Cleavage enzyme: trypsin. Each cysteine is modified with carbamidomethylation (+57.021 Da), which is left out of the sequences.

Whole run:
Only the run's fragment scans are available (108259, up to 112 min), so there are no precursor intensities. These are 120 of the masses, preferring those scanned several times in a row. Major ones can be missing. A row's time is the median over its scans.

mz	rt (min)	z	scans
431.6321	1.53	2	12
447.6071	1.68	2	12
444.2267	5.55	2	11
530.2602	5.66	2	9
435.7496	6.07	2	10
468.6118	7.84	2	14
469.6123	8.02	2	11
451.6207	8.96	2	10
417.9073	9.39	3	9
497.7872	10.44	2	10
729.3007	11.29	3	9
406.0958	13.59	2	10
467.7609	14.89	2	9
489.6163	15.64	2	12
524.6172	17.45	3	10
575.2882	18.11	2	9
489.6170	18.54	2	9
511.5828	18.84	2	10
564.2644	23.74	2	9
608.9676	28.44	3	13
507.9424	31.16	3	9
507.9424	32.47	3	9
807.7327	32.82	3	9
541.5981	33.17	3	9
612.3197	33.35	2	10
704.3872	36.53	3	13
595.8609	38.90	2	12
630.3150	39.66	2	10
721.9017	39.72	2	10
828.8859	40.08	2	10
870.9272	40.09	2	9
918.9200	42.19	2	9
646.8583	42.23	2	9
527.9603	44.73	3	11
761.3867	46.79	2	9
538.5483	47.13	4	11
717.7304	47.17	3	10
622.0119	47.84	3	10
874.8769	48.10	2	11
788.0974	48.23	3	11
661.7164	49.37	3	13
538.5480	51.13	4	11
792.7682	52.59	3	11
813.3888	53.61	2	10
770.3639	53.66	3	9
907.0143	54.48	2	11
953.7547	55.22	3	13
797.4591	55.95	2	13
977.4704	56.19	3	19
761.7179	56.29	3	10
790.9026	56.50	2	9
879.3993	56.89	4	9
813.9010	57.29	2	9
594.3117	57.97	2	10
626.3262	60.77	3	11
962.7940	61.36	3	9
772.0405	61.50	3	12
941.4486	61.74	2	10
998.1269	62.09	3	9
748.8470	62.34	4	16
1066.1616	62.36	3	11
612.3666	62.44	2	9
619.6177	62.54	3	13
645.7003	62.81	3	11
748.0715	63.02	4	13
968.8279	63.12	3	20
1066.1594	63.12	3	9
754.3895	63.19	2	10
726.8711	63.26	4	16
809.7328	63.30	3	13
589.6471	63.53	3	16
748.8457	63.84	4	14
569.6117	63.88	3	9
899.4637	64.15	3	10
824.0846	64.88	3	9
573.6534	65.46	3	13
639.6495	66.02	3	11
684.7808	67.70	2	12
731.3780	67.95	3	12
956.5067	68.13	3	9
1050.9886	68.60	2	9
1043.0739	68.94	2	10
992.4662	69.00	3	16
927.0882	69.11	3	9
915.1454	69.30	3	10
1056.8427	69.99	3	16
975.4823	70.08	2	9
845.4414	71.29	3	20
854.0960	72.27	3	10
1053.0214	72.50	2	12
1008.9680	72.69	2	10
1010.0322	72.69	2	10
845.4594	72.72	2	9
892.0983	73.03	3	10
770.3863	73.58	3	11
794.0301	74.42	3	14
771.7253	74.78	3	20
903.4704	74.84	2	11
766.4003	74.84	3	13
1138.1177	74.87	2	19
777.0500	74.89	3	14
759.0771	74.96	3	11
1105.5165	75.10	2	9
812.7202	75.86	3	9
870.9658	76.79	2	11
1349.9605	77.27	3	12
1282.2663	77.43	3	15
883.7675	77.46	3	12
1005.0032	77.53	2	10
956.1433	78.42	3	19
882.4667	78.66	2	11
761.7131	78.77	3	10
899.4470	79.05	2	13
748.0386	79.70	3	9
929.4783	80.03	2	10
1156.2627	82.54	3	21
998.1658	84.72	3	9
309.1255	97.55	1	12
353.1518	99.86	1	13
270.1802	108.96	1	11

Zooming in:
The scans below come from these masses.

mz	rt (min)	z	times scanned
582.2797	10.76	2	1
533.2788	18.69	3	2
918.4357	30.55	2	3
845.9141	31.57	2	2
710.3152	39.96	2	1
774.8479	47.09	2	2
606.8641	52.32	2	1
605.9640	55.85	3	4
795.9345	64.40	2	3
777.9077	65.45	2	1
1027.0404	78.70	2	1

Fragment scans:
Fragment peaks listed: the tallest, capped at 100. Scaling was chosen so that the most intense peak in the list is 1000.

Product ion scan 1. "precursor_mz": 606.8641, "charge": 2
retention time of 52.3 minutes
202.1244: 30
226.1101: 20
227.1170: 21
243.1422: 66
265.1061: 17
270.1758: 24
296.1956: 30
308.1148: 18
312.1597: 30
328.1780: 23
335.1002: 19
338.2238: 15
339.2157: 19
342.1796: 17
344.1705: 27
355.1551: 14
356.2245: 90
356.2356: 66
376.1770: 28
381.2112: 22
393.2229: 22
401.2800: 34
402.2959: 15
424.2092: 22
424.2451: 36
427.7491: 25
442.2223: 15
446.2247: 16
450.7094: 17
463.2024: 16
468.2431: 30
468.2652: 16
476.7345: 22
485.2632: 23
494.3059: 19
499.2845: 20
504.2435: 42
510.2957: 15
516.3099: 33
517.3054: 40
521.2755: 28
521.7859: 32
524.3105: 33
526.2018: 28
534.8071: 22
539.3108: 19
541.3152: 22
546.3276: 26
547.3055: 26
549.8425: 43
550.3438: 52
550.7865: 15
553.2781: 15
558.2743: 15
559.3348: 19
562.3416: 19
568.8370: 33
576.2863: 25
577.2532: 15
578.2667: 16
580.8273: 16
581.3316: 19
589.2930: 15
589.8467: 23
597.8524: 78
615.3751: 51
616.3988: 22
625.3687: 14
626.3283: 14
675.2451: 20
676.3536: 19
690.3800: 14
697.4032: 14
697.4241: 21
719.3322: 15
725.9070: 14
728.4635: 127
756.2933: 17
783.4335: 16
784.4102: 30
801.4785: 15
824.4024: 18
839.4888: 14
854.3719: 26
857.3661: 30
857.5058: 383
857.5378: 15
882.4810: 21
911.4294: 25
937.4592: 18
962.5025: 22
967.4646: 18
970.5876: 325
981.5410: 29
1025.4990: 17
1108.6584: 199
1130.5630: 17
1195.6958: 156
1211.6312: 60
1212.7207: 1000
Best candidate: NKLELVDILR (confidence 99%)
Peak labels: [(243.1422, "b2"), (338.2238, "b3-H2O"), (356.2245, "b3"), (401.2800, "y3"), (468.2431, "b4-NH3"), (485.2632, "b4"), (499.2845, "y4-NH3"), (516.3099, "y4"), (549.8425, "y9 2+"), (550.3438, "y9 2+ 13C"), (581.3316, "b5-NH3"), (597.8524, "precursor-H2O 2+"), (615.3751, "y5"), (697.4241, "b6"), (728.4635, "y6"), (839.4888, "y7-H2O"), (857.5058, "y7"), (970.5876, "y8"), (1212.7207, "precursor")]

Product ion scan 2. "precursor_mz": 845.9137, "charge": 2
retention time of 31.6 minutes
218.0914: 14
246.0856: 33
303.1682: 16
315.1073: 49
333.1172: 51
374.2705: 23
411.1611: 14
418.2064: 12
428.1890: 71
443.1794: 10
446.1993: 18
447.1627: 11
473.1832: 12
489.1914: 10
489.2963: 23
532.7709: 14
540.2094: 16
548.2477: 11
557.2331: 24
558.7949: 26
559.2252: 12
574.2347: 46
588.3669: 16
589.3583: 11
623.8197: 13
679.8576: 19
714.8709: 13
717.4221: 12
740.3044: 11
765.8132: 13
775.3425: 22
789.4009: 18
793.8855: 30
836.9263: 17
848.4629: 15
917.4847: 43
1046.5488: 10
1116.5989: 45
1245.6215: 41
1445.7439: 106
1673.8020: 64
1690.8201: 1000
Best candidate: NMSIEAQAEEVDKVK (confidence 99%)
Peak labels: [(218.0914, "a2"), (246.0856, "b2"), (315.1073, "b3-H2O"), (333.1172, "b3"), (374.2705, "y3"), (418.2064, "a4"), (428.1890, "b4-H2O"), (446.1993, "b4"), (473.1832, "EEVD internal"), (489.2963, "y4"), (557.2331, "b5-H2O"), (558.7949, "y10 2+"), (588.3669, "y5"), (679.8576, "y12 2+"), (714.8709, "y13-NH3 2+"), (717.4221, "y6"), (836.9263, "precursor-H2O 2+"), (917.4847, "y8"), (1116.5989, "y10"), (1245.6215, "y11"), (1445.7439, "y13"), (1690.8201, "precursor")]

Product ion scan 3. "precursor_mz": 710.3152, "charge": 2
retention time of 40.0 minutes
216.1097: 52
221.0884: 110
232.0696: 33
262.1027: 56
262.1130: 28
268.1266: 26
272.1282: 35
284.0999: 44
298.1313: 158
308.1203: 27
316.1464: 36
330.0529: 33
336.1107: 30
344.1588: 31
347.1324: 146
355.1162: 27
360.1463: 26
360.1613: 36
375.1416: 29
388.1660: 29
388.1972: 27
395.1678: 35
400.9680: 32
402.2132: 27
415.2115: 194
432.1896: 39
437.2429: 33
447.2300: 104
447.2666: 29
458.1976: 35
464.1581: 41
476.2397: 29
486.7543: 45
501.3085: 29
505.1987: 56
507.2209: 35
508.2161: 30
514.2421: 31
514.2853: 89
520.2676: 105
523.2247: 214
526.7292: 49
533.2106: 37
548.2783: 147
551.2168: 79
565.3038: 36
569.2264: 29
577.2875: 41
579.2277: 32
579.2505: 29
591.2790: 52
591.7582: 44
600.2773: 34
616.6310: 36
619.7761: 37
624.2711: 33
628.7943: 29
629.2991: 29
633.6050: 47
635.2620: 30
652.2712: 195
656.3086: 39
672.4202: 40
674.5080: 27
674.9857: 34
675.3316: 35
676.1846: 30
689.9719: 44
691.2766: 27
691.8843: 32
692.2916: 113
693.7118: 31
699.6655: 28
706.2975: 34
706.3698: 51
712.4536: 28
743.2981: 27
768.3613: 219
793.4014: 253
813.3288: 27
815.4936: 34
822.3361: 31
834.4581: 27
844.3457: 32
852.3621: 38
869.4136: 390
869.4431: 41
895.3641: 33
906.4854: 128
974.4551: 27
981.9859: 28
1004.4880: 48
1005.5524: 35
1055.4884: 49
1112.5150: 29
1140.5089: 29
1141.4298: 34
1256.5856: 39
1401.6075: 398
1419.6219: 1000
Best candidate: YGSGWTGYTWNK (confidence 99%)
Peak labels: [(221.0884, "b2"), (308.1203, "b3"), (347.1324, "b4-H2O"), (447.2300, "y3"), (508.2161, "WTGY internal"), (523.2247, "a5"), (533.2106, "b5-H2O"), (548.2783, "y4"), (551.2168, "b5"), (591.2790, "y10-H2O 2+"), (591.7582, "y10-NH3 2+"), (600.2773, "y10 2+"), (619.7761, "y11-H2O 2+"), (624.2711, "a6"), (628.7943, "y11 2+"), (629.2991, "y11 2+ 13C"), (652.2712, "b6"), (691.2766, "b7-H2O"), (768.3613, "y6"), (869.4136, "y7"), (1055.4884, "y8"), (1112.5150, "y9"), (1256.5856, "y11"), (1419.6219, "precursor")]

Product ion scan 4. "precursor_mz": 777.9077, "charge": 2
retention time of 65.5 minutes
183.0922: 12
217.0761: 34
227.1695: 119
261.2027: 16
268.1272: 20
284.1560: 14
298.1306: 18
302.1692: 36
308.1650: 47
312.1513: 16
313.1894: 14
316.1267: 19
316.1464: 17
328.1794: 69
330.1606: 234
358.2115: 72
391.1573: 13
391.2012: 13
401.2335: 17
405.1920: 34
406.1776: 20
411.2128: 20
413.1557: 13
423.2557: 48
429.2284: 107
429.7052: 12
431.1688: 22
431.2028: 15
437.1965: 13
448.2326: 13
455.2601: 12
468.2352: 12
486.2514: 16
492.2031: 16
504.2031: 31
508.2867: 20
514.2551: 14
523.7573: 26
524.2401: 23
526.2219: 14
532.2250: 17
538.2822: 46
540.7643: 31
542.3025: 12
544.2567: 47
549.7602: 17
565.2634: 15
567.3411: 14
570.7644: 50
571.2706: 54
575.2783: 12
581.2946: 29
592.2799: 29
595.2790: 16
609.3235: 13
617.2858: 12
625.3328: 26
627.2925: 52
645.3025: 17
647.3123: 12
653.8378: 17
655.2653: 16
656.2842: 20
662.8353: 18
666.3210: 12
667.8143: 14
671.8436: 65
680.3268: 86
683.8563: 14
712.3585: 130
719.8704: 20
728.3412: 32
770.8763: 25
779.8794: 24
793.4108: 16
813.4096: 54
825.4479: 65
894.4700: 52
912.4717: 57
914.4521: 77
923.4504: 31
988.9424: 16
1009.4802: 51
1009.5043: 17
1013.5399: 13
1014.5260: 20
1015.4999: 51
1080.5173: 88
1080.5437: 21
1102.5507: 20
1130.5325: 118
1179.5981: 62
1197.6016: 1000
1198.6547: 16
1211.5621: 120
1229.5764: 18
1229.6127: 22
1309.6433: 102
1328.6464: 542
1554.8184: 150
Best candidate: LIMPSTSIGHLTDAV (confidence 99%)
Peak labels: [(302.1692, "TSI internal"), (358.2115, "b3"), (405.1920, "y4"), (455.2601, "b4"), (486.2514, "PSTSI internal"), (542.3025, "b5"), (625.3328, "b6-H2O"), (683.8563, "b13 2+"), (712.3585, "y7"), (825.4479, "y8"), (894.4700, "y9-H2O"), (912.4717, "y9"), (1013.5399, "y10"), (1179.5981, "y12-H2O"), (1197.6016, "y12"), (1328.6464, "y13"), (1554.8184, "precursor")]

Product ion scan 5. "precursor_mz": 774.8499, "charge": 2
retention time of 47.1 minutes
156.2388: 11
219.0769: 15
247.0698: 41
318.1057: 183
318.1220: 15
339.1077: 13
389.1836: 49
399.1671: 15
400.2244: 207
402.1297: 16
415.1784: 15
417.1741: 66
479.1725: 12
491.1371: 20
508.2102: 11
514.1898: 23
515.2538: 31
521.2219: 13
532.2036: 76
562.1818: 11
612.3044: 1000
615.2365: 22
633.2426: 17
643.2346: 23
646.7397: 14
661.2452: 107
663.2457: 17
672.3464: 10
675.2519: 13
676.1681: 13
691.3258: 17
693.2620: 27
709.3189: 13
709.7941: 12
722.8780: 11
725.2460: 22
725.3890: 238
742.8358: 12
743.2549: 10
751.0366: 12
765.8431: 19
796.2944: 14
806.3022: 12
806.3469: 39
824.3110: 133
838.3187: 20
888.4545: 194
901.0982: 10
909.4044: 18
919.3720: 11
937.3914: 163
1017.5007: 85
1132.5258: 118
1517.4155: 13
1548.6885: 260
Best candidate: MDAVDEYIPDPQR (confidence 99%)
Peak labels: [(219.0769, "a2"), (247.0698, "b2"), (318.1057, "b3"), (389.1836, "a4"), (399.1671, "b4-H2O"), (400.2244, "y3"), (415.1784, "AVDE internal"), (417.1741, "b4"), (514.1898, "b5-H2O"), (515.2538, "y4"), (521.2219, "DEYI internal"), (532.2036, "b5"), (612.3044, "y5"), (643.2346, "b6-H2O"), (661.2452, "b6"), (709.3189, "y12 2+"), (725.3890, "y6"), (765.8431, "precursor-H2O 2+"), (806.3022, "b7-H2O"), (824.3110, "b7"), (888.4545, "y7"), (919.3720, "b8-H2O"), (937.3914, "b8"), (1017.5007, "y8"), (1132.5258, "y9"), (1548.6885, "precursor")]

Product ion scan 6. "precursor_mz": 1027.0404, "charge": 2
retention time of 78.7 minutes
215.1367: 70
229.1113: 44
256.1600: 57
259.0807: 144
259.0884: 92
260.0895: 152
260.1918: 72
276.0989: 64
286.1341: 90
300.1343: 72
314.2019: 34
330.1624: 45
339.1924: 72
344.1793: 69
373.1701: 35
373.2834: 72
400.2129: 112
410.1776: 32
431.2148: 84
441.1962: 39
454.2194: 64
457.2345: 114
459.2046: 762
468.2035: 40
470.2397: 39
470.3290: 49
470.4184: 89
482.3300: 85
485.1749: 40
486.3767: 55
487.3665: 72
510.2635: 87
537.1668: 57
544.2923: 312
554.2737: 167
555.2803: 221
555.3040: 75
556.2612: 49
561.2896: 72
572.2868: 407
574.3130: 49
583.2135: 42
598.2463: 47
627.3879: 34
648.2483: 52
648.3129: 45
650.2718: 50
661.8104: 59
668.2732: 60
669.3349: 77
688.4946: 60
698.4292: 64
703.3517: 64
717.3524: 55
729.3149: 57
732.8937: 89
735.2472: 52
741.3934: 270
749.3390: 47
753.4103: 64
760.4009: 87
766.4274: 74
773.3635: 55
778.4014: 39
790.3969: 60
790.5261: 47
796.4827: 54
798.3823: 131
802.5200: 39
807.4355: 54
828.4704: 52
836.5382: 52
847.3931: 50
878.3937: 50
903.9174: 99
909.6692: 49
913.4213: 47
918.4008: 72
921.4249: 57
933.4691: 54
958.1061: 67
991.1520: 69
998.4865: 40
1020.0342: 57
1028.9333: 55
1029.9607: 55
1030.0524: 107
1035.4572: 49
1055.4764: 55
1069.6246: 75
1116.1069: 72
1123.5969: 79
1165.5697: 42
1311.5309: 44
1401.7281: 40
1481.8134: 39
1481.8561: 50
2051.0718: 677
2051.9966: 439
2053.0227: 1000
Best candidate: TVEEIPEDAGYYSLIIIK (confidence 99%)
Peak labels: [(260.1918, "y2"), (330.1624, "b3"), (373.2834, "y3"), (441.1962, "b4-H2O"), (459.2046, "b4"), (544.2923, "a5"), (554.2737, "b5-H2O"), (572.2868, "b5"), (669.3349, "b6"), (732.8937, "y13-NH3 2+"), (741.3934, "y13 2+"), (798.3823, "b7"), (913.4213, "b8"), (1069.6246, "y9")]

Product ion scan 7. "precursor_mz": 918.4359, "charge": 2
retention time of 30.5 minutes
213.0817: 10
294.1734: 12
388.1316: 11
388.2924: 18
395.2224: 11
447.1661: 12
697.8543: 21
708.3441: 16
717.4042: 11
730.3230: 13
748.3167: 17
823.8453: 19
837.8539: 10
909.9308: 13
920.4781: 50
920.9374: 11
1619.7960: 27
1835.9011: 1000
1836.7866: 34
Best candidate: SETEVTDEEVEAEIKK (confidence 90%)
Peak labels: [(388.2924, "y3"), (447.1661, "b4"), (717.4042, "y6"), (909.9308, "precursor-NH3 2+"), (1619.7960, "y14")]

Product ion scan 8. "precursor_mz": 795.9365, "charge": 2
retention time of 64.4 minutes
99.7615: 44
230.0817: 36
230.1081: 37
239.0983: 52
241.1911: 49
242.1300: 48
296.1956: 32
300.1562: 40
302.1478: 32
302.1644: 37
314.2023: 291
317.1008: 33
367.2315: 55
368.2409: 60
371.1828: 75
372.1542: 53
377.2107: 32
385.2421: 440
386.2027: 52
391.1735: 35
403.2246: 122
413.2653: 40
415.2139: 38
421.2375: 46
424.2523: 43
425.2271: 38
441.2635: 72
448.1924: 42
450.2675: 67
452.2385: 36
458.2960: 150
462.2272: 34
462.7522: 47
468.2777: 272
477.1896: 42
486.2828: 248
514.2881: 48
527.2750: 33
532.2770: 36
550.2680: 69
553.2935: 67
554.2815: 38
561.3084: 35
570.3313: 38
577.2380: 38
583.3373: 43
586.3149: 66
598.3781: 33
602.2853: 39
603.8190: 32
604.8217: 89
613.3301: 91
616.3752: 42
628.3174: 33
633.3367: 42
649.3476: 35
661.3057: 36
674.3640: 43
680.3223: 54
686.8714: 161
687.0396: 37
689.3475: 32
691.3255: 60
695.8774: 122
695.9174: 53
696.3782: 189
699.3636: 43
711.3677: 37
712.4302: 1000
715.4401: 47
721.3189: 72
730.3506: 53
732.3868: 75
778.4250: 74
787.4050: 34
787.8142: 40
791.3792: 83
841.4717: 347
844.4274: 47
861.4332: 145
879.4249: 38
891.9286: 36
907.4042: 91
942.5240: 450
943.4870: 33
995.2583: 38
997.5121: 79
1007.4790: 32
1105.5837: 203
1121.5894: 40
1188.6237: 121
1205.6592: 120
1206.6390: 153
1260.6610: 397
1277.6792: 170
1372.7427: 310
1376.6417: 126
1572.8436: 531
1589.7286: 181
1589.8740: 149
Best candidate: SILATYTEPLVEVR (confidence 99%)
Peak labels: [(296.1956, "b3-H2O"), (314.2023, "b3"), (367.2315, "b4-H2O"), (385.2421, "b4"), (386.2027, "y3-NH3"), (403.2246, "y3"), (421.2375, "y7 2+"), (458.2960, "a5"), (462.7522, "y8-H2O 2+"), (468.2777, "b5-H2O"), (486.2828, "b5"), (553.2935, "y9 2+"), (603.8190, "y10 2+"), (649.3476, "b6"), (686.8714, "y12-H2O 2+"), (695.8774, "y12 2+"), (696.3782, "y12 2+ 13C"), (712.4302, "y6"), (732.3868, "b7-H2O"), (841.4717, "y7"), (861.4332, "b8-H2O"), (879.4249, "b8"), (942.5240, "y8"), (1105.5837, "y9"), (1188.6237, "y10-H2O"), (1206.6390, "y10"), (1260.6610, "y11-NH3"), (1277.6792, "y11"), (1372.7427, "y12-H2O")]

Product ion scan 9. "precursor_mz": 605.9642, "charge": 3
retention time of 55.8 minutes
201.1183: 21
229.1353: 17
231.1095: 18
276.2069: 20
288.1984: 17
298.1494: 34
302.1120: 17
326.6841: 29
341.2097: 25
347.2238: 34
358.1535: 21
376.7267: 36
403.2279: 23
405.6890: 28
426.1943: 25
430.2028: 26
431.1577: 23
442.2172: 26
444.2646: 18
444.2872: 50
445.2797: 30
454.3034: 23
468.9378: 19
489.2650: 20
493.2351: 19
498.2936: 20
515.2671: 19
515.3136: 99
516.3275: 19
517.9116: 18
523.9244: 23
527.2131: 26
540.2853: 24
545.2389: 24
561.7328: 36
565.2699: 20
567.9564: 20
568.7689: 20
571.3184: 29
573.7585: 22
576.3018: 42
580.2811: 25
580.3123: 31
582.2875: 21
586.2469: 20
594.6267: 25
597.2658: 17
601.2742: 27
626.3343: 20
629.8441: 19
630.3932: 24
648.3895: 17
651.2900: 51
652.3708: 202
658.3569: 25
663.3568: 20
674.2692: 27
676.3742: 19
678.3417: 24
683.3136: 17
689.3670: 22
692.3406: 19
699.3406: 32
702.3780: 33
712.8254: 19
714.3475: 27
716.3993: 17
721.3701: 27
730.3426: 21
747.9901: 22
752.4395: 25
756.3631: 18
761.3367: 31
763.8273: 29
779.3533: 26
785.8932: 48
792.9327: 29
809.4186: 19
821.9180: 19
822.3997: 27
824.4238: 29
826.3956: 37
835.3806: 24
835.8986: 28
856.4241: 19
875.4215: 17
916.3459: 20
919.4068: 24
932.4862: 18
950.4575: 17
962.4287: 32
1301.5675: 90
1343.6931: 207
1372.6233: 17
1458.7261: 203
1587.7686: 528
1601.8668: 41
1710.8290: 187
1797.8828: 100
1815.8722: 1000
Best candidate: DIEDWKDYVHAPSLK (confidence 99%)
Peak labels: [(201.1183, "a2"), (326.6841, "y6 2+"), (347.2238, "y3"), (358.1535, "b3"), (430.2028, "DWK internal"), (498.2936, "y5-NH3"), (515.2671, "y9 2+"), (515.3136, "y5"), (573.7585, "b9-H2O 2+"), (651.2900, "b10 2+"), (652.3708, "y6"), (663.3568, "y11-H2O 2+"), (826.3956, "b14-H2O 2+"), (835.3806, "b14 2+"), (1301.5675, "b10"), (1343.6931, "y11"), (1372.6233, "b11"), (1458.7261, "y12"), (1587.7686, "y13"), (1815.8722, "precursor")]

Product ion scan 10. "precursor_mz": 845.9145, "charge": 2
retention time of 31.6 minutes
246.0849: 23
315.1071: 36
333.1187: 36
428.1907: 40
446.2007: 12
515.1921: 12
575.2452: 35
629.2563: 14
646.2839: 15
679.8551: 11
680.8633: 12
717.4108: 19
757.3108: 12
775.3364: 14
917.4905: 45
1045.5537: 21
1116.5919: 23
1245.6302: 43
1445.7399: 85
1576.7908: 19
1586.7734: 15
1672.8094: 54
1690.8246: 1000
Same precursor as scan 2 and at about the same time. Shared peaks include that scan's b3, b4, y6, y8, y10, y11, y12 2+ and y13.
Best candidate: NMSIEAQAEEVDKVK (confidence 99%)
Peak labels: [(315.1071, "b3-H2O"), (333.1187, "b3"), (428.1907, "b4-H2O"), (446.2007, "b4"), (575.2452, "b5"), (629.2563, "b6-NH3"), (646.2839, "b6"), (679.8551, "y12 2+"), (717.4108, "y6"), (757.3108, "b7-NH3"), (917.4905, "y8"), (1045.5537, "y9"), (1116.5919, "y10"), (1245.6302, "y11"), (1445.7399, "y13"), (1576.7908, "y14"), (1690.8246, "precursor")]

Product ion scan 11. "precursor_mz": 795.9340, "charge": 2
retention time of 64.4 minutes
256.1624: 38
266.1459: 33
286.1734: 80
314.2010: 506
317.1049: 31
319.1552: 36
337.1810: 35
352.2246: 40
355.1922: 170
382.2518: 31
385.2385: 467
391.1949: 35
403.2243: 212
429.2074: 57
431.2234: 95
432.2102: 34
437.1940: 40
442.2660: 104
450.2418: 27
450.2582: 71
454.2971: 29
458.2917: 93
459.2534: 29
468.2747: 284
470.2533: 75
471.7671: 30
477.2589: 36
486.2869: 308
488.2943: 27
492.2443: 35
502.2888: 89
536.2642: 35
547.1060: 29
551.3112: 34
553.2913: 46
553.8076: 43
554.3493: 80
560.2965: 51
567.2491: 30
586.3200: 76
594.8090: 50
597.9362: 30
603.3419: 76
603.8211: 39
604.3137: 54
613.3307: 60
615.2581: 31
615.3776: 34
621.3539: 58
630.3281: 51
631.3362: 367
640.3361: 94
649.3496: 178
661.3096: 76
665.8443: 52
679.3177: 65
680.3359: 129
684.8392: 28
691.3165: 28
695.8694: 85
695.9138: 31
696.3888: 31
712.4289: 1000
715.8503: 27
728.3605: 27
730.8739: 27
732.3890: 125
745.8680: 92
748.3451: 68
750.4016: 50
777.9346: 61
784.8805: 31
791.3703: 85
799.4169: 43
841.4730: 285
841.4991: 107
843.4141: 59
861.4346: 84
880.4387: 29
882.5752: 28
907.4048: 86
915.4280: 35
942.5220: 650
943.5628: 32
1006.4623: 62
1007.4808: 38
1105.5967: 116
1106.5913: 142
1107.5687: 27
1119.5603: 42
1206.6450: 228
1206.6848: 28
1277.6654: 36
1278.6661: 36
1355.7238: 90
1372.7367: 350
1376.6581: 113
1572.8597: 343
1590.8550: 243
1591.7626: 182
The same precursor as scan 8 and at about the same time. Recurring here: that scan's y7, y8, y9, y9 2+, y10, y10 2+, y11 and y12 2+.
Best candidate: SILATYTEPLVEVR (confidence 99%)
Peak labels: [(286.1734, "LAT internal"), (314.2010, "b3"), (385.2385, "b4"), (403.2243, "y3"), (458.2917, "a5"), (468.2747, "b5-H2O"), (471.7671, "y8 2+"), (486.2869, "b5"), (502.2888, "y4"), (553.2913, "y9 2+"), (594.8090, "y10-H2O 2+"), (603.8211, "y10 2+"), (615.3776, "y5"), (621.3539, "a6"), (630.3281, "y11-H2O 2+"), (631.3362, "b6-H2O"), (649.3496, "b6"), (695.8694, "y12 2+"), (712.4289, "y6"), (732.3890, "b7-H2O"), (750.4016, "b7"), (841.4730, "y7"), (861.4346, "b8-H2O"), (942.5220, "y8"), (1105.5967, "y9"), (1106.5913, "y9 13C"), (1206.6450, "y10"), (1277.6654, "y11"), (1278.6661, "y11 13C"), (1372.7367, "y12-H2O"), (1590.8550, "precursor")]

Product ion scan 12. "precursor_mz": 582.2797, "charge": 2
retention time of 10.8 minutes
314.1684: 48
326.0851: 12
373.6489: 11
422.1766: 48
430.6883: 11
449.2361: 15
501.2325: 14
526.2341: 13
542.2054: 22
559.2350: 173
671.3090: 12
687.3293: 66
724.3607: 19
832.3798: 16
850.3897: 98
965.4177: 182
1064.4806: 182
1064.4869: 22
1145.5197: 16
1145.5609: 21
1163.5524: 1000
Best candidate: VVDYKHCSR (confidence 99%)
Peak labels: [(314.1684, "b3"), (422.1766, "y3"), (542.2054, "y4-NH3"), (559.2350, "y4"), (687.3293, "y5"), (832.3798, "y6-H2O"), (850.3897, "y6"), (965.4177, "y7"), (1064.4869, "y8"), (1163.5524, "precursor")]

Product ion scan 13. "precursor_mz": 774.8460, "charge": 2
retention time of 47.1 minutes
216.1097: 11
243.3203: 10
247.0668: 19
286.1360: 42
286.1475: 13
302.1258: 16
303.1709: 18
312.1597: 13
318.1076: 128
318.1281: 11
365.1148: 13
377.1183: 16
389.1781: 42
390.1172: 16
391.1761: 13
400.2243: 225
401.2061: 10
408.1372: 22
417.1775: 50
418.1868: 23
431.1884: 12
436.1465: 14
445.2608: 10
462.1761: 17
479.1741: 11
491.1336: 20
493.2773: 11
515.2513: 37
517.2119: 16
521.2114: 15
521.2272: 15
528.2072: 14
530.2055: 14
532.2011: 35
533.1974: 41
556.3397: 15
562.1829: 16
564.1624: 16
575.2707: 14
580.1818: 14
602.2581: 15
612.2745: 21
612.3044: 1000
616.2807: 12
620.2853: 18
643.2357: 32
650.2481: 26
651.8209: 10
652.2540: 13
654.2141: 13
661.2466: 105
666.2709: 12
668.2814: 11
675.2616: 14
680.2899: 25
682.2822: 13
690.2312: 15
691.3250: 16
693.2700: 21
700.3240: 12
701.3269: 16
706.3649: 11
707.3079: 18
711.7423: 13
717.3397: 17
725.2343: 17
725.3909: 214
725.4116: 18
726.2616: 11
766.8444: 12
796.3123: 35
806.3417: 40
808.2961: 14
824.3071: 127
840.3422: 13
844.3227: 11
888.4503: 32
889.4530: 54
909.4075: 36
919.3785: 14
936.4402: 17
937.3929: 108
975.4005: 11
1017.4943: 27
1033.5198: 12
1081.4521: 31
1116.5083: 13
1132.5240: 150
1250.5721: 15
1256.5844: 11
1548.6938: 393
The same precursor as scan 5 and at about the same time. Recurring here: that scan's b8, y3, y4, y5, y6, y7, y8 and y9.
Best candidate: MDAVDEYIPDPQR (confidence 99%)
Peak labels: [(286.1360, "DAV internal"), (286.1475, "y2-NH3"), (303.1709, "y2"), (318.1076, "b3"), (400.2243, "y3"), (408.1372, "DEY internal"), (417.1775, "b4"), (515.2513, "y4"), (532.2011, "b5"), (612.3044, "y5"), (643.2357, "b6-H2O"), (651.8209, "y11 2+"), (661.2466, "b6"), (700.3240, "y12-H2O 2+"), (725.3909, "y6"), (796.3123, "a7"), (824.3071, "b7"), (888.4503, "y7"), (919.3785, "b8-H2O"), (937.3929, "b8"), (1017.4943, "y8"), (1132.5240, "y9"), (1548.6938, "precursor")]

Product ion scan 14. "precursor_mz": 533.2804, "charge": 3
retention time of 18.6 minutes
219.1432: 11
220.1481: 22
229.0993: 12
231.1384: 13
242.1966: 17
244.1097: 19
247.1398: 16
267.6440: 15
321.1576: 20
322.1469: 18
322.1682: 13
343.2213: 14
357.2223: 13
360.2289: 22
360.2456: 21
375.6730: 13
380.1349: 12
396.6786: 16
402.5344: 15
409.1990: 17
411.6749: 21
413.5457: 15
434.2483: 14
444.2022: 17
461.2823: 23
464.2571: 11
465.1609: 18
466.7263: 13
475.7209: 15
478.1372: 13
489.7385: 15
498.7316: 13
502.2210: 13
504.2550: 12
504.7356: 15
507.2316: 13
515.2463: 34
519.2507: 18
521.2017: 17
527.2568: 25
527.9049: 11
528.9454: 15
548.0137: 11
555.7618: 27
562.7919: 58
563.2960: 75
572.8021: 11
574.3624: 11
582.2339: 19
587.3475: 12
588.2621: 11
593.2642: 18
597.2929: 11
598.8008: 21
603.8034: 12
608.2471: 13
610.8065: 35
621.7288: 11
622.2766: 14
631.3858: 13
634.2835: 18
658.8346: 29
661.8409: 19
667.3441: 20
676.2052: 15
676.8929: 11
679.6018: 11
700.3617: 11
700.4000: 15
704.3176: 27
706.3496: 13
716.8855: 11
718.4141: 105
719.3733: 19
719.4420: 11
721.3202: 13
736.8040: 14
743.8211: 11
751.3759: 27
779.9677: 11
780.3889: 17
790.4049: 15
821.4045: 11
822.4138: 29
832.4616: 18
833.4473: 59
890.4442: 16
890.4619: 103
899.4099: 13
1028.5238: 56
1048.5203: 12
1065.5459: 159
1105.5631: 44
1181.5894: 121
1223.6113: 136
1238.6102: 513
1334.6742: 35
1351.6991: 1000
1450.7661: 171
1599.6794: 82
Best candidate: FVIGGPHGDSGLTGRK (confidence 99%)
Peak labels: [(247.1398, "b2"), (360.2289, "b3"), (413.5457, "y13 3+"), (461.2823, "y4"), (562.7919, "y11 2+"), (563.2960, "y11 2+ 13C"), (574.3624, "y5"), (610.8065, "b13-H2O 2+"), (631.3858, "y6"), (667.3441, "y14-H2O 2+"), (700.4000, "y7-H2O"), (716.8855, "y15-H2O 2+"), (718.4141, "y7"), (833.4473, "y8"), (890.4619, "y9"), (1181.5894, "y12"), (1238.6102, "b13"), (1334.6742, "y14-NH3"), (1351.6991, "y14"), (1450.7661, "y15")]

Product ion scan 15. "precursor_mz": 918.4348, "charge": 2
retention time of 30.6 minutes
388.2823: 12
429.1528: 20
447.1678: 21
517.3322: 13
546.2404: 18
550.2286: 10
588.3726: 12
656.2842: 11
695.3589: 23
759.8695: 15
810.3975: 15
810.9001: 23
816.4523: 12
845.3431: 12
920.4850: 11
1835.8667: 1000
Best candidate: SETEVTDEEVEAEIKK (confidence 90%)
Peak labels: [(447.1678, "b4"), (517.3322, "y4"), (546.2404, "b5"), (588.3726, "y5"), (695.3589, "y12 2+"), (759.8695, "y13 2+"), (810.3975, "y14 2+"), (810.9001, "y14 2+ 13C"), (1835.8667, "precursor")]

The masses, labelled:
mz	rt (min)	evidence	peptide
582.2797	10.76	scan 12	VVDYKHCSR
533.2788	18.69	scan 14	FVIGGPHGDSGLTGRK
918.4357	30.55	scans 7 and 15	SETEVTDEEVEAEIKK
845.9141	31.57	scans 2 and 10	NMSIEAQAEEVDKVK
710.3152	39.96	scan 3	YGSGWTGYTWNK
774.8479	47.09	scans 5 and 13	MDAVDEYIPDPQR
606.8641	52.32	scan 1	NKLELVDILR
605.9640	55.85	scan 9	DIEDWKDYVHAPSLK
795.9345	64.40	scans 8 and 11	SILATYTEPLVEVR
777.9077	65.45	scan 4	LIMPSTSIGHLTDAV
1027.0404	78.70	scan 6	TVEEIPEDAGYYSLIIIK